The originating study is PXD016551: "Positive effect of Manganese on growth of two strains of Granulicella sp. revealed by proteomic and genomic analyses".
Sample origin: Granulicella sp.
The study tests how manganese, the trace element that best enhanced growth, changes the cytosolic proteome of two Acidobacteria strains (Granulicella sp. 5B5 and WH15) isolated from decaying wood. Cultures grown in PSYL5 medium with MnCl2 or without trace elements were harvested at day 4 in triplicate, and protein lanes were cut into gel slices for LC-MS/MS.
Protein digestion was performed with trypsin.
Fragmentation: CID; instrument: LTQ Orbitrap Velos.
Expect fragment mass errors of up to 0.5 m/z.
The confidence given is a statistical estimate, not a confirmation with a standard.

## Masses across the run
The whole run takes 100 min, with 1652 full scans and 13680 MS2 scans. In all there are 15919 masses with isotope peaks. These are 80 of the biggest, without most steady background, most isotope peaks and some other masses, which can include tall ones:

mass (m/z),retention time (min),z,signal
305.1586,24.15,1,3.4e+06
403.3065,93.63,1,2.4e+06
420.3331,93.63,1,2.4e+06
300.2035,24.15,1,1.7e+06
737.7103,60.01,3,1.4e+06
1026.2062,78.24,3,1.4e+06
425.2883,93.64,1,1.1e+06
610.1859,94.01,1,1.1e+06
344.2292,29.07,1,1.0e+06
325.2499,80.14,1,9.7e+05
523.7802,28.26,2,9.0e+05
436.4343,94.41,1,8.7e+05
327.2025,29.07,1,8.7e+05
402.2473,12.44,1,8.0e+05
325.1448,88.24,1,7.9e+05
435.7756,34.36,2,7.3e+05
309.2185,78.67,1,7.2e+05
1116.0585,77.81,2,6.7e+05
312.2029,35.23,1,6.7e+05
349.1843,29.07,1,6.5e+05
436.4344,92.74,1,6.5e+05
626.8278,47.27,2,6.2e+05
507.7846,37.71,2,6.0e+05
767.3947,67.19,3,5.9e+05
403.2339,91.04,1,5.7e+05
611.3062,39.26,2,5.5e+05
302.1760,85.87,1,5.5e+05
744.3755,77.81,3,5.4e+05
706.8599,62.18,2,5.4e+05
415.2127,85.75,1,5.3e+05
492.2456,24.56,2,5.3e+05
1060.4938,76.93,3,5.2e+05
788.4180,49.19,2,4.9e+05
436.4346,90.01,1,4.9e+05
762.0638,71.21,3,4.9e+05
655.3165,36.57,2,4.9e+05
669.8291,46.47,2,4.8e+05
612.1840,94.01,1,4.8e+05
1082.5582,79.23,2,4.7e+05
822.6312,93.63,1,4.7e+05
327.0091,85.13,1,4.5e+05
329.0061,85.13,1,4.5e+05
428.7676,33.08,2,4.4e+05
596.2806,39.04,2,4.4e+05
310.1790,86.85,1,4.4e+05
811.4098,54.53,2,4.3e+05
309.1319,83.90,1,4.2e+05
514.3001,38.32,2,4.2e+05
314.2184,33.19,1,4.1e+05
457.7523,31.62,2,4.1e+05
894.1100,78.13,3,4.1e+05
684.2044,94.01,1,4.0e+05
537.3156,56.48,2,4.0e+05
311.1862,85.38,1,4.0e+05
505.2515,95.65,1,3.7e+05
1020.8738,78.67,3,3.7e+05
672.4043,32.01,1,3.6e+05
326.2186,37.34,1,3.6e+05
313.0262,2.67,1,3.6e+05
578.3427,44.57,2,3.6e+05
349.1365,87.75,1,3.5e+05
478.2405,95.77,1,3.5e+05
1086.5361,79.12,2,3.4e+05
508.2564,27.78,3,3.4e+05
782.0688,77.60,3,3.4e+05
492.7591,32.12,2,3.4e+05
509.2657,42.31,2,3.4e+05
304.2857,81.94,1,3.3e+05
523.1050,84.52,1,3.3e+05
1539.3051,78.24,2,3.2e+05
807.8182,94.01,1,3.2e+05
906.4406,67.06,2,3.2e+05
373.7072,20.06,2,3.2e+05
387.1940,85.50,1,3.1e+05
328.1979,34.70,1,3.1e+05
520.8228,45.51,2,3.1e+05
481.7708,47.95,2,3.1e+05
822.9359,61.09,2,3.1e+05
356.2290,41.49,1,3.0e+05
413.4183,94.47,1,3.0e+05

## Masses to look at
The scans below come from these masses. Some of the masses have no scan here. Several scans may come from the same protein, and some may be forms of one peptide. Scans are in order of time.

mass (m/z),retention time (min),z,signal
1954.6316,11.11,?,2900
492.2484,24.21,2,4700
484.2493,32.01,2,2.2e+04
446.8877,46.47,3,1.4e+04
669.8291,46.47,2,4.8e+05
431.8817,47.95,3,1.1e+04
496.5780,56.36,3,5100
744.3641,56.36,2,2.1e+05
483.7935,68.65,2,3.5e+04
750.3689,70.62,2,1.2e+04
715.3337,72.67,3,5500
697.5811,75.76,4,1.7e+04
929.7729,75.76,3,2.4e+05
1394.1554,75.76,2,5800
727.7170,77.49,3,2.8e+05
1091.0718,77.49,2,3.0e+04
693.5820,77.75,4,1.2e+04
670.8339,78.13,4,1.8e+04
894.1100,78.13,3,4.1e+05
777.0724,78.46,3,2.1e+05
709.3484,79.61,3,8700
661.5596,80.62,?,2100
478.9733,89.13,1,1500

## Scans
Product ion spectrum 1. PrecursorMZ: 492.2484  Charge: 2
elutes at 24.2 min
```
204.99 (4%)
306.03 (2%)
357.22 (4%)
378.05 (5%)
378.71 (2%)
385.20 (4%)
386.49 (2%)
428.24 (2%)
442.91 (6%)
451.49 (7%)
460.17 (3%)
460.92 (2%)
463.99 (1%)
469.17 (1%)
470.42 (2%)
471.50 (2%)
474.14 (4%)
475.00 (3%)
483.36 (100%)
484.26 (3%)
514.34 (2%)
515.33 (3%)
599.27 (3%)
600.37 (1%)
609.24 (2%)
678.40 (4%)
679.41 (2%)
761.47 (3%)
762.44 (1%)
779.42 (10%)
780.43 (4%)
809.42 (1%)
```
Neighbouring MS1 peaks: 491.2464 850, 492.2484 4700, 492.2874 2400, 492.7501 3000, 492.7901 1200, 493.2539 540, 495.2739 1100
Peak assignments: 357.22 y3, 428.24 y4, 515.33 y5, 678.40 y6, 779.42 y7, 204.99 b2, 469.17 b4, 761.47 y7-H2O, 609.24 b6-H2O, 599.27 a6, 483.36 p-H2O++, 679.41 y6 iso1, 780.43 y7 iso1
Best hit: GM[Oxidation]TYSAPLK
Reliability: 99%
Also possible: none

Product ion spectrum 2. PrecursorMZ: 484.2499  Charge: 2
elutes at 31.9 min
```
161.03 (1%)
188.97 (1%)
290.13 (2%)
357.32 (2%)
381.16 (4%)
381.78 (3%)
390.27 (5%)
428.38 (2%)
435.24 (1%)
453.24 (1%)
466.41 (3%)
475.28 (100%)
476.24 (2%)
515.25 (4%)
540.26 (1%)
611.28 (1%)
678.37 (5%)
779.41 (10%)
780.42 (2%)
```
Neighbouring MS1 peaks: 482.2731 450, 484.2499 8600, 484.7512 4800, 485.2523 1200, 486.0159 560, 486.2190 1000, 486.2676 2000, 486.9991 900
Compared with scan 1, the neutral mass is about 16.00 Da lighter. The peaks in common include scan 1's y3, y4, y5, y6 and y7. Shifted by that mass: scan 1's b4 to 453.24.
Peak assignments: 357.32 y3, 428.38 y4, 515.25 y5, 678.37 y6, 779.41 y7, 390.27 y7++, 290.13 b3, 453.24 b4, 540.26 b5, 611.28 b6, 381.16 y7-H2O++, 435.24 b4-H2O, 475.28 p-H2O++, 780.42 y7 iso1
Best hit: GMTYSAPLK
Reliability: 99%
Also possible: none

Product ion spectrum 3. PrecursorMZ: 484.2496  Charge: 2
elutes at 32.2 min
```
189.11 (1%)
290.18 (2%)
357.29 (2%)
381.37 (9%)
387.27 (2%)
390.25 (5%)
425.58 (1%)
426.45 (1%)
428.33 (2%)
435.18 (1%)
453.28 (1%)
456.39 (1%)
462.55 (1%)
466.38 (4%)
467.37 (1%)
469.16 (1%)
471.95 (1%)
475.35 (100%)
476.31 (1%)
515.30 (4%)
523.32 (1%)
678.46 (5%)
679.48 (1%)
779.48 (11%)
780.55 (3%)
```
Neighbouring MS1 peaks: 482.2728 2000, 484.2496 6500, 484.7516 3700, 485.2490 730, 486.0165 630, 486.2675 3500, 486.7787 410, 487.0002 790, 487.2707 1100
Same precursor as scan 2 and at about the same time. The peaks in common include scan 2's y3, y4, y5, y6, y7 and y7++.
Peak assignments: 357.29 y3, 428.33 y4, 515.30 y5, 678.46 y6, 779.48 y7, 390.25 y7++, 381.37 y7-H2O++, 475.35 p-H2O++, 679.48 y6 iso1, 780.55 y7 iso1
Best hit: GMTYSAPLK
Reliability: 98%
Also possible: none

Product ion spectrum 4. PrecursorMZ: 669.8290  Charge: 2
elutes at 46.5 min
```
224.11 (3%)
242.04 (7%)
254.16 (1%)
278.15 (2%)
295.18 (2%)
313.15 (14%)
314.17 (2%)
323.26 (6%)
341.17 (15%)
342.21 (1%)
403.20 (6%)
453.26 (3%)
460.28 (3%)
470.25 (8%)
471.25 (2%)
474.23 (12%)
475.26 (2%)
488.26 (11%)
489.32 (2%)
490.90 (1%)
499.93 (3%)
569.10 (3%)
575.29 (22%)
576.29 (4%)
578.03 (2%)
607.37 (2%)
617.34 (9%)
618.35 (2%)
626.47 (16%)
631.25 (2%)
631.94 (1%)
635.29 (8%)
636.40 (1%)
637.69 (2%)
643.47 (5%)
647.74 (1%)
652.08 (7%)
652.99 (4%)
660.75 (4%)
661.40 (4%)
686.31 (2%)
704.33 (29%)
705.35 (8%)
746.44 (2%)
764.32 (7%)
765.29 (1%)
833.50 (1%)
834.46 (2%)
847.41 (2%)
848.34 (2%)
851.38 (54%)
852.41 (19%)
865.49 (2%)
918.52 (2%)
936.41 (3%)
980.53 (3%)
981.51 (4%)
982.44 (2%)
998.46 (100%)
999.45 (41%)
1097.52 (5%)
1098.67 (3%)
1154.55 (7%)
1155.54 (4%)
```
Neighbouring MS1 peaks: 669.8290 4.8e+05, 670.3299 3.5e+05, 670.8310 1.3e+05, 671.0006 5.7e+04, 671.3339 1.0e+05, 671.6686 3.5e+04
Peak assignments: 403.20 y3, 474.23 y4, 575.29 y5, 704.33 y6, 851.38 y7, 998.46 y8, 499.93 y8++, 1097.52 y9, 1154.55 y10, 626.47 y11++, 242.04 b3, 341.17 b4, 488.26 b5, 635.29 b6, 764.32 b7, 865.49 b8, 936.41 b9, 834.46 y7-NH3, 980.53 y8-H2O, 981.51 y8-NH3, 224.11 b3-H2O, 323.26 b4-H2O, 470.25 b5-H2O, 617.34 b6-H2O, 746.44 b7-H2O, 847.41 b8-H2O, 313.15 a4, 460.28 a5, 607.37 a6, 471.25 b5-H2O iso1, 475.26 y4 iso1, 489.32 b5 iso1, 576.29 y5 iso1, 618.35 b6-H2O iso1, 636.40 b6 iso1, 705.35 y6 iso1, 765.29 b7 iso1, 852.41 y7 iso1, 982.44 y8-NH3 iso1, 999.45 y8 iso1, 1098.67 y9 iso1, 1155.54 y10 iso1
Best hit: SPGVFFETANNR
Reliability: 99%
Also possible: none

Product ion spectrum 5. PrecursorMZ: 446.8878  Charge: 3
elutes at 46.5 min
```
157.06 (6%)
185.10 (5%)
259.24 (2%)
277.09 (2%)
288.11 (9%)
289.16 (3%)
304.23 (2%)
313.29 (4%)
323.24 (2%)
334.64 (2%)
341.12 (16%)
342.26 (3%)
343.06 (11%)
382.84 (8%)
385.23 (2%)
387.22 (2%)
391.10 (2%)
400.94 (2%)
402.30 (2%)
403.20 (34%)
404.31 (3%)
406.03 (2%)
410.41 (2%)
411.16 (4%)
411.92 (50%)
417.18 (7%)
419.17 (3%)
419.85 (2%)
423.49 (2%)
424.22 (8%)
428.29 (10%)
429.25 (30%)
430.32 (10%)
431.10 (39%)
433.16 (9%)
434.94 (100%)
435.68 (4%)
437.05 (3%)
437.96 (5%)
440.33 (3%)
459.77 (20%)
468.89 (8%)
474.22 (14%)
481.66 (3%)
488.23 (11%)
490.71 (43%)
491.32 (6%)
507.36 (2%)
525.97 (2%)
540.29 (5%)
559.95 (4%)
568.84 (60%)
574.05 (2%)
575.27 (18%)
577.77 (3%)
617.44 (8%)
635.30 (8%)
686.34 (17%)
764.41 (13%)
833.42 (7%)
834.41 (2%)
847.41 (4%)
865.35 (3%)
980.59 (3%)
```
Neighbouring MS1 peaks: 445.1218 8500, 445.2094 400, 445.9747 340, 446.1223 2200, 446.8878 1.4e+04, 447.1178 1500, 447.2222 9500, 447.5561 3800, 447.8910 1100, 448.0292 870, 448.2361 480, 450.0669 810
Same neutral mass as scan 4, at another charge and at about the same time. Recurring here: scan 4's b4, b5, b6, b7, b8, y3, y4 and y5.
Peak assignments: 403.20 y3, 474.22 y4, 575.27 y5, 288.11 y5++, 577.77 y10++, 185.10 b2, 341.12 b4, 488.23 b5, 635.30 b6, 764.41 b7, 382.84 b7++, 865.35 b8, 433.16 b8++, 468.89 b9++, 385.23 y3-H2O, 686.34 y6-H2O, 833.42 y7-H2O, 490.71 y8-H2O++, 568.84 y10-H2O++, 323.24 b4-H2O, 847.41 b8-H2O, 424.22 b8-H2O++, 459.77 b9-H2O++, 404.31 y3 iso1, 834.41 y7-H2O iso1
Best hit: SPGVFFETANNR
Reliability: 99%
Also possible: none

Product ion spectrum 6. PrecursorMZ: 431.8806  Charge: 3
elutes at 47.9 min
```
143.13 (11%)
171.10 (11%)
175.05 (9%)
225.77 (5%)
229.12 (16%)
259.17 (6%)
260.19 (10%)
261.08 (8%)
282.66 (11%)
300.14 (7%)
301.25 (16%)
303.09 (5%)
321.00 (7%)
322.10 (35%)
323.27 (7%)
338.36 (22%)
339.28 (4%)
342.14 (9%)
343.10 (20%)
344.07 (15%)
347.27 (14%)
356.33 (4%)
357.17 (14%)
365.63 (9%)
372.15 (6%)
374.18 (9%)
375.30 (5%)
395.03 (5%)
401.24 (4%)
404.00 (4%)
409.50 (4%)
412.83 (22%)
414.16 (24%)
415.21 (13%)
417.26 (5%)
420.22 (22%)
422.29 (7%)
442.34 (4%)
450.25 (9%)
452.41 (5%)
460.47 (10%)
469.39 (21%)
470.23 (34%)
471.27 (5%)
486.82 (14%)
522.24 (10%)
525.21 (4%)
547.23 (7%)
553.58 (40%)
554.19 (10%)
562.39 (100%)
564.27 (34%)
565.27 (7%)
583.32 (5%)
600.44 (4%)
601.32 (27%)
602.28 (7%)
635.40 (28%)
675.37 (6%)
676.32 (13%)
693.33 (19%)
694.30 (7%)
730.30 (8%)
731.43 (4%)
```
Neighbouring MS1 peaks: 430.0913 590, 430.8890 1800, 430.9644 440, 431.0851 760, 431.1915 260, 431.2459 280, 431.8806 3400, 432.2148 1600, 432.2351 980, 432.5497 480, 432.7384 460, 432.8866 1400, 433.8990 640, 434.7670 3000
Peak assignments: 175.05 y1, 322.10 y2, 450.25 y3, 564.27 y4, 282.66 y4++, 693.33 y5, 347.27 y5++, 412.83 y6++, 469.39 y7++, 562.39 y9++, 171.10 b2, 357.17 b4, 470.23 b5, 601.32 b6, 301.25 b6++, 730.30 b7, 365.63 b7++, 486.82 b9++, 547.23 y4-NH3, 676.32 y5-NH3, 583.32 b6-H2O, 143.13 a2, 471.27 b5 iso1, 565.27 y4 iso1, 602.28 b6 iso1, 694.30 y5 iso1, 731.43 b7 iso1
Best hit: AVGELMENQFR
Reliability: 99%
Also possible: none

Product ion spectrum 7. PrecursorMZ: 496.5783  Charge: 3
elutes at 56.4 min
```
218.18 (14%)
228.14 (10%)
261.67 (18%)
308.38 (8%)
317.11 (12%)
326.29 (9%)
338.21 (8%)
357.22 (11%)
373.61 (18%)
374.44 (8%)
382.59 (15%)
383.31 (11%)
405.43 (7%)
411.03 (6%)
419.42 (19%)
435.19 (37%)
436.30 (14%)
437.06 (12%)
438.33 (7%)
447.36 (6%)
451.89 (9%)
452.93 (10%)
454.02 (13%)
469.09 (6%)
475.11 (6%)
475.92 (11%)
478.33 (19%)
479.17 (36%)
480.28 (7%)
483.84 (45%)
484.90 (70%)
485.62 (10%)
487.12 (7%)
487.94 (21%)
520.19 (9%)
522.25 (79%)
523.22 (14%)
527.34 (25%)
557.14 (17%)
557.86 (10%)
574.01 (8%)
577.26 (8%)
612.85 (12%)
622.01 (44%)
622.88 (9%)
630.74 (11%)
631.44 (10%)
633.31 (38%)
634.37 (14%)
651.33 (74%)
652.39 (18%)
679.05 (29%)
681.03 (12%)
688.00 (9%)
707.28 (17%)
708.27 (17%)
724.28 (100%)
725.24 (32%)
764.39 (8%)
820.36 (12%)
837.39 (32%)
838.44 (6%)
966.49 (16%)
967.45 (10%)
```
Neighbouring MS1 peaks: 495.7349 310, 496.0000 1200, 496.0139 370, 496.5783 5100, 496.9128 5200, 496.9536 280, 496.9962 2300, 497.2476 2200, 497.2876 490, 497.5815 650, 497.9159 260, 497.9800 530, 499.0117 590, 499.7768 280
Peak assignments: 338.21 y2, 435.19 y3, 218.18 y3++, 522.25 y4, 261.67 y4++, 651.33 y5, 326.29 y5++, 764.39 y6, 382.59 y6++, 484.90 y8++, 630.74 y10++, 688.00 y11++, 228.14 b2, 357.22 b3, 520.19 b4, 577.26 b5, 724.28 b6, 837.39 b7, 419.42 b7++, 966.49 b8, 483.84 b8++, 527.34 b9++, 633.31 y5-H2O, 447.36 y7-H2O++, 436.30 y3 iso1, 523.22 y4 iso1, 634.37 y5-H2O iso1, 652.39 y5 iso1, 725.24 b6 iso1, 838.44 b7 iso1, 967.45 b8 iso1
Best hit: INEYGFIESPYR
Reliability: 99%
Also possible: none

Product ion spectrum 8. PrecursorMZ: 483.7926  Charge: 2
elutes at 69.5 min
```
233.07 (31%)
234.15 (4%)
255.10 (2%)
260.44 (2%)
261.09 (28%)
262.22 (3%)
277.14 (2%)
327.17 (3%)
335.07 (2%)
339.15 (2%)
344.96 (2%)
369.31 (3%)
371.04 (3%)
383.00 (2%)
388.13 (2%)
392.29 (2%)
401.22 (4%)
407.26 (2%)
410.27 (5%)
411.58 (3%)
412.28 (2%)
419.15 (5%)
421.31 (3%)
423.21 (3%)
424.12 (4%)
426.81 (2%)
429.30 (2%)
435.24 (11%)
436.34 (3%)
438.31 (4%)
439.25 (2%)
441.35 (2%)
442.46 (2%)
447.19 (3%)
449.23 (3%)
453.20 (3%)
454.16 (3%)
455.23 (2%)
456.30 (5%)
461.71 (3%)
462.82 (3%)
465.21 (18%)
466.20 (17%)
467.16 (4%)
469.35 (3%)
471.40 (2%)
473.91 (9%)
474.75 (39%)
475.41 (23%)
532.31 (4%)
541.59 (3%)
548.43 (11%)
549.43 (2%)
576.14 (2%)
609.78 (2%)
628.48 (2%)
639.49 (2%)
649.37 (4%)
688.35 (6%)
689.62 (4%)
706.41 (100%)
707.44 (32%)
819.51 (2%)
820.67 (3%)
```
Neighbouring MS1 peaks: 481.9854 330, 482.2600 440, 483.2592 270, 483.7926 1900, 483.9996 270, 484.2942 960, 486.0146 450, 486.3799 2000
Peak assignments: 435.24 y3, 548.43 y4, 649.37 y5, 706.41 y6, 819.51 y7, 261.09 b2, 419.15 b4, 532.31 b5, 688.35 y6-H2O, 401.22 b4-H2O, 233.07 a2, 474.75 p-H2O++, 436.34 y3 iso1, 549.43 y4 iso1, 707.44 y6 iso1
Best hit: FLGTIFLR
Reliability: 98%
Also possible: none

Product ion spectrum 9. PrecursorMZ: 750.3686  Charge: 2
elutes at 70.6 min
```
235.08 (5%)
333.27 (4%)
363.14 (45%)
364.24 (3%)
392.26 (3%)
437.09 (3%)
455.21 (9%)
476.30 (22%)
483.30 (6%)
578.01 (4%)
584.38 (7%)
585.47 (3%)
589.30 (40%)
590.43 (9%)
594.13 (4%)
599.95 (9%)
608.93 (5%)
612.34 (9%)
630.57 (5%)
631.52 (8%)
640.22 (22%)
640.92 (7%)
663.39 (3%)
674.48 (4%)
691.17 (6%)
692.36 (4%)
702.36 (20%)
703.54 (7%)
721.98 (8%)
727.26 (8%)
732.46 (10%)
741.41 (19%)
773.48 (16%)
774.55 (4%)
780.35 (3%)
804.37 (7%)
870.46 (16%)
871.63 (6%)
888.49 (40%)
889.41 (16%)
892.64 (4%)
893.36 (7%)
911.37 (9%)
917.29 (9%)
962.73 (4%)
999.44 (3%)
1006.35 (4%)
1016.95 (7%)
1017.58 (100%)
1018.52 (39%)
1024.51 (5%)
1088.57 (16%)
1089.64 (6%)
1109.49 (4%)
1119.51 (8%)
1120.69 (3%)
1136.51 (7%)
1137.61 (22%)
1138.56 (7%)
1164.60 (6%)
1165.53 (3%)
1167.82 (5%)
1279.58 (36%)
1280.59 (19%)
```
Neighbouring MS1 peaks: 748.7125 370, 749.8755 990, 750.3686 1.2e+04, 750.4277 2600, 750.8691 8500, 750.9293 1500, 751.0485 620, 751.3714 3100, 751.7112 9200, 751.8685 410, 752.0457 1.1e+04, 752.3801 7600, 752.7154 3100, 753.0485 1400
Peak assignments: 363.14 y3, 476.30 y4, 589.30 y5, 702.36 y6, 773.48 y7, 888.49 y8, 1017.58 y9, 1164.60 y10, 1279.58 y11, 640.22 y11++, 721.98 y12++, 483.30 b4, 612.34 b5, 727.26 b6, 911.37 b8, 1024.51 b9, 1137.61 b10, 870.46 y8-H2O, 999.44 y9-H2O, 594.13 b5-H2O, 780.35 b7-H2O, 893.36 b8-H2O, 1006.35 b9-H2O, 1119.51 b10-H2O, 455.21 a4, 741.41 p-H2O++, 364.24 y3 iso1, 590.43 y5 iso1, 703.54 y6 iso1, 774.55 y7 iso1, 871.63 y8-H2O iso1, 889.41 y8 iso1, 1018.52 y9 iso1, 1120.69 b10-H2O iso1, 1138.56 b10 iso1, 1165.53 y10 iso1, 1280.59 y11 iso1
Best hit: GYN[Deamidated]FEDAILISEK
Reliability: 98%
Also possible: none

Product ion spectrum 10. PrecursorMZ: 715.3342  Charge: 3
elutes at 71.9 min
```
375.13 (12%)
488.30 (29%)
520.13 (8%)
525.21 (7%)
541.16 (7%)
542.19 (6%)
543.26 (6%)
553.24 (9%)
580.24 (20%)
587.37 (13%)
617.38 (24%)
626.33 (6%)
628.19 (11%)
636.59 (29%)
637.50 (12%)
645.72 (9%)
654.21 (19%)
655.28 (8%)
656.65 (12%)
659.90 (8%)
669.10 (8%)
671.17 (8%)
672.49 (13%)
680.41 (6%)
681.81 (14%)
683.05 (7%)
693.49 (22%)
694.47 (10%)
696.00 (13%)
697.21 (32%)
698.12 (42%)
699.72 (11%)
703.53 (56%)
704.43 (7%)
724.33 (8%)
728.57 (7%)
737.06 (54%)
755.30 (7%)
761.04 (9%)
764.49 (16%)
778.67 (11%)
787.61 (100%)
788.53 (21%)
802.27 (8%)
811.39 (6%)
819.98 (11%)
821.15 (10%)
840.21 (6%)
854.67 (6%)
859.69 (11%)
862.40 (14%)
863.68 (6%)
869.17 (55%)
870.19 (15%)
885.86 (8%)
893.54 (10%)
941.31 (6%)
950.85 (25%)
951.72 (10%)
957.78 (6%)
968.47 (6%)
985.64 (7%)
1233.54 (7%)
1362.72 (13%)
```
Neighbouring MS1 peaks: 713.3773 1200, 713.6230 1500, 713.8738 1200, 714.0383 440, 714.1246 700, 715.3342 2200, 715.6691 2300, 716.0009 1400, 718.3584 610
Peak assignments: 375.13 y3, 488.30 y4, 617.38 y5, 893.54 y7, 693.49 y11++, 737.06 y12++, 787.61 y13++, 869.17 y14++, 950.85 y15++, 626.33 b10++, 985.64 b16++, 778.67 y13-H2O++, 654.21 b5-H2O, 1233.54 b10-H2O, 1362.72 b11-H2O, 681.81 b11-H2O++, 755.30 b12-H2O++, 819.98 b13-H2O++, 543.26 a4, 672.49 b5 or y16+++, 764.49 y6 or b12++, 655.28 b5-H2O iso1
Best hit: EDYYTSIHIEEFEIEAR
Reliability: 99%
Also possible: none

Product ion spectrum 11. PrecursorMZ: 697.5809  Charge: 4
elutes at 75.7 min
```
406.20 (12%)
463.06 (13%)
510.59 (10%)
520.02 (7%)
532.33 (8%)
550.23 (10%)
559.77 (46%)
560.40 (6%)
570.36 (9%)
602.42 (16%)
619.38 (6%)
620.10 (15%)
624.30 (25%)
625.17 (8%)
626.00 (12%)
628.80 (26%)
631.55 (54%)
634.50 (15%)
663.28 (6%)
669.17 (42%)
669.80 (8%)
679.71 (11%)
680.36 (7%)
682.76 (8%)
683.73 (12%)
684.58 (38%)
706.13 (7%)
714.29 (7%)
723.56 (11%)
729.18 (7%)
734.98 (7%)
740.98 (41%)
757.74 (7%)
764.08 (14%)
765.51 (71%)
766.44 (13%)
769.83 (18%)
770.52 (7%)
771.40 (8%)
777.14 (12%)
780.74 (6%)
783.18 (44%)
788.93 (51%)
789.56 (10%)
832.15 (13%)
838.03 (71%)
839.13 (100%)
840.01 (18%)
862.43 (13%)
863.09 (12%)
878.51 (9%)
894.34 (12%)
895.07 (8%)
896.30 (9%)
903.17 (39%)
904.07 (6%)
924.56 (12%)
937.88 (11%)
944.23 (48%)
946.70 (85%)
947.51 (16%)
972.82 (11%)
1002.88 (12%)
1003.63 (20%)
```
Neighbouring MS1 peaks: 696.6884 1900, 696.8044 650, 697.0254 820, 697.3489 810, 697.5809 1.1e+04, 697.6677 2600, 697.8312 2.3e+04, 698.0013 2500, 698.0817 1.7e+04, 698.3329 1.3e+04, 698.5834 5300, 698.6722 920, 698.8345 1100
Peak assignments: 714.29 y6, 924.56 y8, 520.02 y9++, 570.36 y10++, 634.50 y11++, 765.51 y13++, 839.13 y14++, 559.77 y14+++, 903.17 y15++, 946.70 y16++, 631.55 y16+++, 1002.88 y17++, 669.17 y17+++, 740.98 y19+++, 788.93 y21+++, 838.03 y22+++, 783.18 b7, 896.30 b8, 406.20 b3-H2O, 550.23 b5-H2O
Best hit: EFFGSSQLSQFM[Oxidation]DQTNPLSEITHK
Reliability: 99%
Also possible: none

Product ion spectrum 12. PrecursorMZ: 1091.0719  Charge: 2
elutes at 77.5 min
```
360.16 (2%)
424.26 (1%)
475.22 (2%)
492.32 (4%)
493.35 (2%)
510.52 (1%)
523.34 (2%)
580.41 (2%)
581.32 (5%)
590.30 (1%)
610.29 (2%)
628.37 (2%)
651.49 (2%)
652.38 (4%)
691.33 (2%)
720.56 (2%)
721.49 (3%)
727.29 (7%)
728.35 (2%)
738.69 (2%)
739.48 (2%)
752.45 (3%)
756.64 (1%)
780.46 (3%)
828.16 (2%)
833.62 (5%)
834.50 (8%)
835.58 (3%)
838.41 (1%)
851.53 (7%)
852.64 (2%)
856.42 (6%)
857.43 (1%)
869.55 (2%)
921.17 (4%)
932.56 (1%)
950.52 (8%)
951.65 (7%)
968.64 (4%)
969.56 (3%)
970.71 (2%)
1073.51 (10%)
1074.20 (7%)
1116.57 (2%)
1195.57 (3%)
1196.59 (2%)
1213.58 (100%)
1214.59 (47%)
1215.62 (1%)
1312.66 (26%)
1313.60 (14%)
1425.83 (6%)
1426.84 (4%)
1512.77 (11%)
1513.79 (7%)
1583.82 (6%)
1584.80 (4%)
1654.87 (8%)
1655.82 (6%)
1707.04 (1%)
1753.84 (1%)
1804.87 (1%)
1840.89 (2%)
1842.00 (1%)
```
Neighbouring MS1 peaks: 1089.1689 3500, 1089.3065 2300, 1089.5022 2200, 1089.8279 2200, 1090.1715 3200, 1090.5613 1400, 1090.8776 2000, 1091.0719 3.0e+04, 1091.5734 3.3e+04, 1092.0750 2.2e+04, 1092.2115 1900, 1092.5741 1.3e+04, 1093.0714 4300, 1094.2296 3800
Peak assignments: 475.22 y4, 590.30 y5, 727.29 y6, 856.42 y7, 1116.57 y9, 1213.58 y10, 1312.66 y11, 1425.83 y12, 1512.77 y13, 1583.82 y14, 1654.87 y15, 921.17 y17++, 869.55 b9, 968.64 b10, 1707.04 b16, 1195.57 y10-H2O, 580.41 b6-H2O, 581.32 b6-NH3, 652.38 b7-NH3, 851.53 b9-H2O, 950.52 b10-H2O, 728.35 y6 iso1, 857.43 y7 iso1, 1214.59 y10 iso1, 1313.60 y11 iso1, 1513.79 y13 iso1, 1584.80 y14 iso1, 1655.82 y15 iso1
Best hit: QLVSVAASLVPFLEHDDANR
Reliability: 99%
Also possible: none

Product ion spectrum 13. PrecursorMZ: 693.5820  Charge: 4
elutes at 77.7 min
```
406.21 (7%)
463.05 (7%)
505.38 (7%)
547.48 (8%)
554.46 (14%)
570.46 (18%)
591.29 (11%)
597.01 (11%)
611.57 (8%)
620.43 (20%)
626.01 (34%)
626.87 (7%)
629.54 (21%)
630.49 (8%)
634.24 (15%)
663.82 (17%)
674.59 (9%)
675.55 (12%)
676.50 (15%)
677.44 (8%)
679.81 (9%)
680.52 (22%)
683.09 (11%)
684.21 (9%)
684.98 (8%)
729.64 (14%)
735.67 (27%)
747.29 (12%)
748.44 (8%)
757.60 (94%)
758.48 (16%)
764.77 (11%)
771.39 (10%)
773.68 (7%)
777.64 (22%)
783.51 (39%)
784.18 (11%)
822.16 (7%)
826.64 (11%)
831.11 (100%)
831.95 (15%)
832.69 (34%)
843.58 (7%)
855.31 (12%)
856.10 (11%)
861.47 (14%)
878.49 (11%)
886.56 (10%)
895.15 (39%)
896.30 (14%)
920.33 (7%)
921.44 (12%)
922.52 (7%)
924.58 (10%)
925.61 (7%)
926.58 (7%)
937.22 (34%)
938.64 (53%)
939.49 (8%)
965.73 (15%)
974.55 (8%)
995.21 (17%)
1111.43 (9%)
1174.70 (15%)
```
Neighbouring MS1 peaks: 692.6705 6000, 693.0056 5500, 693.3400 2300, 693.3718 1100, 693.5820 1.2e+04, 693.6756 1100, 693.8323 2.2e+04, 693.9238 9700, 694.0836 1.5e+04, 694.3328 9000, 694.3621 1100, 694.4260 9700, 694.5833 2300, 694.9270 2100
Compared with scan 11, the neutral mass is about 16.00 Da lighter. The peaks in common include that scan's y10++. Moved by the same mass, divided by the ion's charge: that scan's y13++ to 757.60, y14++ to 831.11, y14+++ to 554.46, y15++ to 895.15, y16++ to 938.64.
Peak assignments: 570.46 y10++, 757.60 y13++, 505.38 y13+++, 831.11 y14++, 554.46 y14+++, 895.15 y15++, 938.64 y16++, 626.01 y16+++, 995.21 y17++, 663.82 y17+++, 735.67 y19+++, 1174.70 y21++, 832.69 y22+++, 1111.43 b10, 406.21 b3-H2O, 878.49 b8-H2O, 783.51 b7 or y21+++, 924.58 y8 or b16++
Best hit: EFFGSSQLSQFMDQTNPLSEITHK
Reliability: 99%
Also possible: none

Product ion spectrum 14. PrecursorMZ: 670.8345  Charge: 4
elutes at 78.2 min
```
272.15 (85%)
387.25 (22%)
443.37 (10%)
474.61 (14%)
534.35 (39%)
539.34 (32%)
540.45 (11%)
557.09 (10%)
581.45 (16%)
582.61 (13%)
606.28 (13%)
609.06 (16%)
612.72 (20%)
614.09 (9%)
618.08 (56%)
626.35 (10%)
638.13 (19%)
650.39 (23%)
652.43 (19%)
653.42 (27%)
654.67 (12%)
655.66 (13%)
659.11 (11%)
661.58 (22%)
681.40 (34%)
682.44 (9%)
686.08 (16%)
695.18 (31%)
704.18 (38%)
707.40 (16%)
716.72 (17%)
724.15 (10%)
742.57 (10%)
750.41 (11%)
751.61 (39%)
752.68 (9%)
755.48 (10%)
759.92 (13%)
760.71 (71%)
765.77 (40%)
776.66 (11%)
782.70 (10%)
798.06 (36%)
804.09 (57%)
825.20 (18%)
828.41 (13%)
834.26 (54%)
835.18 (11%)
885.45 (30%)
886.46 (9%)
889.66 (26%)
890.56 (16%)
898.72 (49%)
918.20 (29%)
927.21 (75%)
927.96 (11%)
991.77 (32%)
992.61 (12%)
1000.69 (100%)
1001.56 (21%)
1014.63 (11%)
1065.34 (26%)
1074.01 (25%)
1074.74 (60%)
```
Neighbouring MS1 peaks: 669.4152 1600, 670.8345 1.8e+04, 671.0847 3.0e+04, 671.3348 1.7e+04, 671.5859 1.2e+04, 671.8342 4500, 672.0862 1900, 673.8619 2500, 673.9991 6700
Peak assignments: 272.15 y2, 387.25 y3, 534.35 y4, 681.40 y5, 828.41 y6, 885.45 y7, 443.37 y7++, 581.45 y9++, 724.15 y12++, 539.34 b5, 474.61 b9++, 618.08 b12++, 704.18 b14++, 760.71 b15++, 834.26 b16++, 898.72 b17++, 927.21 b18++, 1000.69 b19++, 1074.01 b20++, 609.06 b12-H2O++, 751.61 b15-H2O++, 889.66 b17-H2O++, 918.20 b18-H2O++, 991.77 b19-H2O++, 540.45 b5 iso1, 682.44 y5 iso1, 886.46 y7 iso1
Best hit: LRPGDPPTLDTATALFEGM[Oxidation]FFDPR
Reliability: 99%
Also possible: none

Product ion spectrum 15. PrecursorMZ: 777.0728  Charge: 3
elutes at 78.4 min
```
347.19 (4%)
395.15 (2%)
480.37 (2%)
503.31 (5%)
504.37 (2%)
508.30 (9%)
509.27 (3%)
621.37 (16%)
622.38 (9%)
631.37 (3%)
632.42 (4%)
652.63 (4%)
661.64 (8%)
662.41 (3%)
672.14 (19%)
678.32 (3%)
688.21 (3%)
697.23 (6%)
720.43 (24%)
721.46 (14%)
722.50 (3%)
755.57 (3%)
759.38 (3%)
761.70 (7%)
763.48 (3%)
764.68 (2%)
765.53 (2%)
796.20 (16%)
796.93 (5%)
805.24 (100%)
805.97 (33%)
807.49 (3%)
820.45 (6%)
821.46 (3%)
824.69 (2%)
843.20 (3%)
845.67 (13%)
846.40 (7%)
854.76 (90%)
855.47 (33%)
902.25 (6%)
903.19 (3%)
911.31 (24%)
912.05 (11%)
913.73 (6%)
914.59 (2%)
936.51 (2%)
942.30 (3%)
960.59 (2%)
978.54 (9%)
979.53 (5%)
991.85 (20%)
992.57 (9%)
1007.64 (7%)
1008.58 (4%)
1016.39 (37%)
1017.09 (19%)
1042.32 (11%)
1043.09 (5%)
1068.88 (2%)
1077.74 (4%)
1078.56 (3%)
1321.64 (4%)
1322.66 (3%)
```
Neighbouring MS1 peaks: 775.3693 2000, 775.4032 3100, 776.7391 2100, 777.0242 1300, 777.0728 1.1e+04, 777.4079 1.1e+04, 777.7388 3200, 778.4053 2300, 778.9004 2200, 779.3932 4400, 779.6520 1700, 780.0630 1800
Peak assignments: 347.19 y3, 503.31 y5, 632.42 y6, 763.48 y7, 820.45 y8, 978.54 y10, 1321.64 y13, 661.64 y13++, 796.93 y16++, 846.40 y17++, 755.57 b15++, 991.85 b20++, 1042.32 b21++, 395.15 b4-NH3, 508.30 b5-NH3, 621.37 b6-NH3, 720.43 b7-NH3, 504.37 y5 iso1, 509.27 b5-NH3 iso1, 721.46 b7-NH3 iso1, 821.46 y8 iso1, 979.53 y10 iso1, 1322.66 y13 iso1
Best hit: QSVPLLVAEAPFVGTGMEGVTAR
Reliability: 90%
Also possible: none

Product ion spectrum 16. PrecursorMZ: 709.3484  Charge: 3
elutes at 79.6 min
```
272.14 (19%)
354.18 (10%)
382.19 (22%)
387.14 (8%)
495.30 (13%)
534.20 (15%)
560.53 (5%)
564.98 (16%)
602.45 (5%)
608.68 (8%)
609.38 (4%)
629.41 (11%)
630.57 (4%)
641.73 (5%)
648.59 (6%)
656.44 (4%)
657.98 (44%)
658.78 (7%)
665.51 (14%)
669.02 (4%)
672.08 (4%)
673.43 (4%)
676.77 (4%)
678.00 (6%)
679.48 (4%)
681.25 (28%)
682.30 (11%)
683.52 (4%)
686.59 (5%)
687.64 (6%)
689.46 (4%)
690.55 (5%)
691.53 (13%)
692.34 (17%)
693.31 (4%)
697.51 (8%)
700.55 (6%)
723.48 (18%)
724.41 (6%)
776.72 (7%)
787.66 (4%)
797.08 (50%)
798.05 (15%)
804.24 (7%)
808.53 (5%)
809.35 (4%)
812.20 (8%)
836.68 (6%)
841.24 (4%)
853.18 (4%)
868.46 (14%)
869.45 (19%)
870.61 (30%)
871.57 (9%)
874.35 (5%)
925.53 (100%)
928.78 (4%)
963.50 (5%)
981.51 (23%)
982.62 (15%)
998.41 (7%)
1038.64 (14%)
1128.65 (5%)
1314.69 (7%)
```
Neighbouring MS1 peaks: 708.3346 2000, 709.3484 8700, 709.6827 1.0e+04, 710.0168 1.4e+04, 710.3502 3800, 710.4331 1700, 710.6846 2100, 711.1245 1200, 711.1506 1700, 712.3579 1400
Compared with scan 14, this peptide measures about 554.29 Da lighter. Shared peaks include scan 14's y2, y3, y4 and y5. Shifted by that mass, divided by the ion's charge: that scan's b19++ to 723.48 (b14++ here), b20++ to 797.08 (b15++ here).
Peak assignments: 272.14 y2, 387.14 y3, 534.20 y4, 681.25 y5, 812.20 y6, 869.45 y7, 998.41 y8, 665.51 y11++, 868.46 b9, 981.51 b10, 1128.65 b11, 564.98 b11++, 629.41 b12++, 1314.69 b13, 657.98 b13++, 723.48 b14++, 797.08 b15++, 870.61 b16++, 963.50 b10-H2O, 682.30 y5 iso1, 982.62 b10 iso1
Best hit: PPTLDTATALFEGMFFDPR
Reliability: 99%
Also possible: none

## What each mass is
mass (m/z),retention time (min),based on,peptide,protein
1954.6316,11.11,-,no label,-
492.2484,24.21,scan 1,GM[Oxidation]TYSAPLK,rpoB
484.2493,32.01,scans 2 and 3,GMTYSAPLK,rpoB
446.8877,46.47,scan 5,SPGVFFETANNR,rpoB
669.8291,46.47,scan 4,SPGVFFETANNR,rpoB
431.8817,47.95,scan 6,AVGELMENQFR,rpoB
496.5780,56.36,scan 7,INEYGFIESPYR,rpoB
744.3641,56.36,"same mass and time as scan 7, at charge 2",INEYGFIESPYR,rpoB
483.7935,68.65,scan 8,FLGTIFLR,rpoB
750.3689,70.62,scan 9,GYN[Deamidated]FEDAILISEK,rpoB
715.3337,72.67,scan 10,EDYYTSIHIEEFEIEAR,rpoB
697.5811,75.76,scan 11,EFFGSSQLSQFM[Oxidation]DQTNPLSEITHK,rpoB
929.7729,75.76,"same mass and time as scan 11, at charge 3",EFFGSSQLSQFM[Oxidation]DQTNPLSEITHK,rpoB
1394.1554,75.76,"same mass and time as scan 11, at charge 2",EFFGSSQLSQFM[Oxidation]DQTNPLSEITHK,rpoB
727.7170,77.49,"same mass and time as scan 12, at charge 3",QLVSVAASLVPFLEHDDANR,rpoB
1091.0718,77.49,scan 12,QLVSVAASLVPFLEHDDANR,rpoB
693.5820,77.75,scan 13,EFFGSSQLSQFMDQTNPLSEITHK,rpoB
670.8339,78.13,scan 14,LRPGDPPTLDTATALFEGM[Oxidation]FFDPR,rpoB
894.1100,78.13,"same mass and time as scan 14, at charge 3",LRPGDPPTLDTATALFEGM[Oxidation]FFDPR,rpoB
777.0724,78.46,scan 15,QSVPLLVAEAPFVGTGMEGVTAR,rpoB
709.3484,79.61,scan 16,PPTLDTATALFEGMFFDPR,rpoB
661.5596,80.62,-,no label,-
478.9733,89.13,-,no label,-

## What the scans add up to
- Scans 1, 2, 3, 4, 5, 6, 7, 8, 9, 10, 11, 12, 13, 14, 15 and 16: 12 peptides of DNA-directed RNA polymerase subunit beta (rpoB, A0A4Q0T5U3, Granulicella sibirica). These scans cover residues 153-161, 218-229, 264-271, 435-458, 523-533, 573-596, 650-661, 770-789, 799-821, 923-935 and 939-955 of its 1490 residues.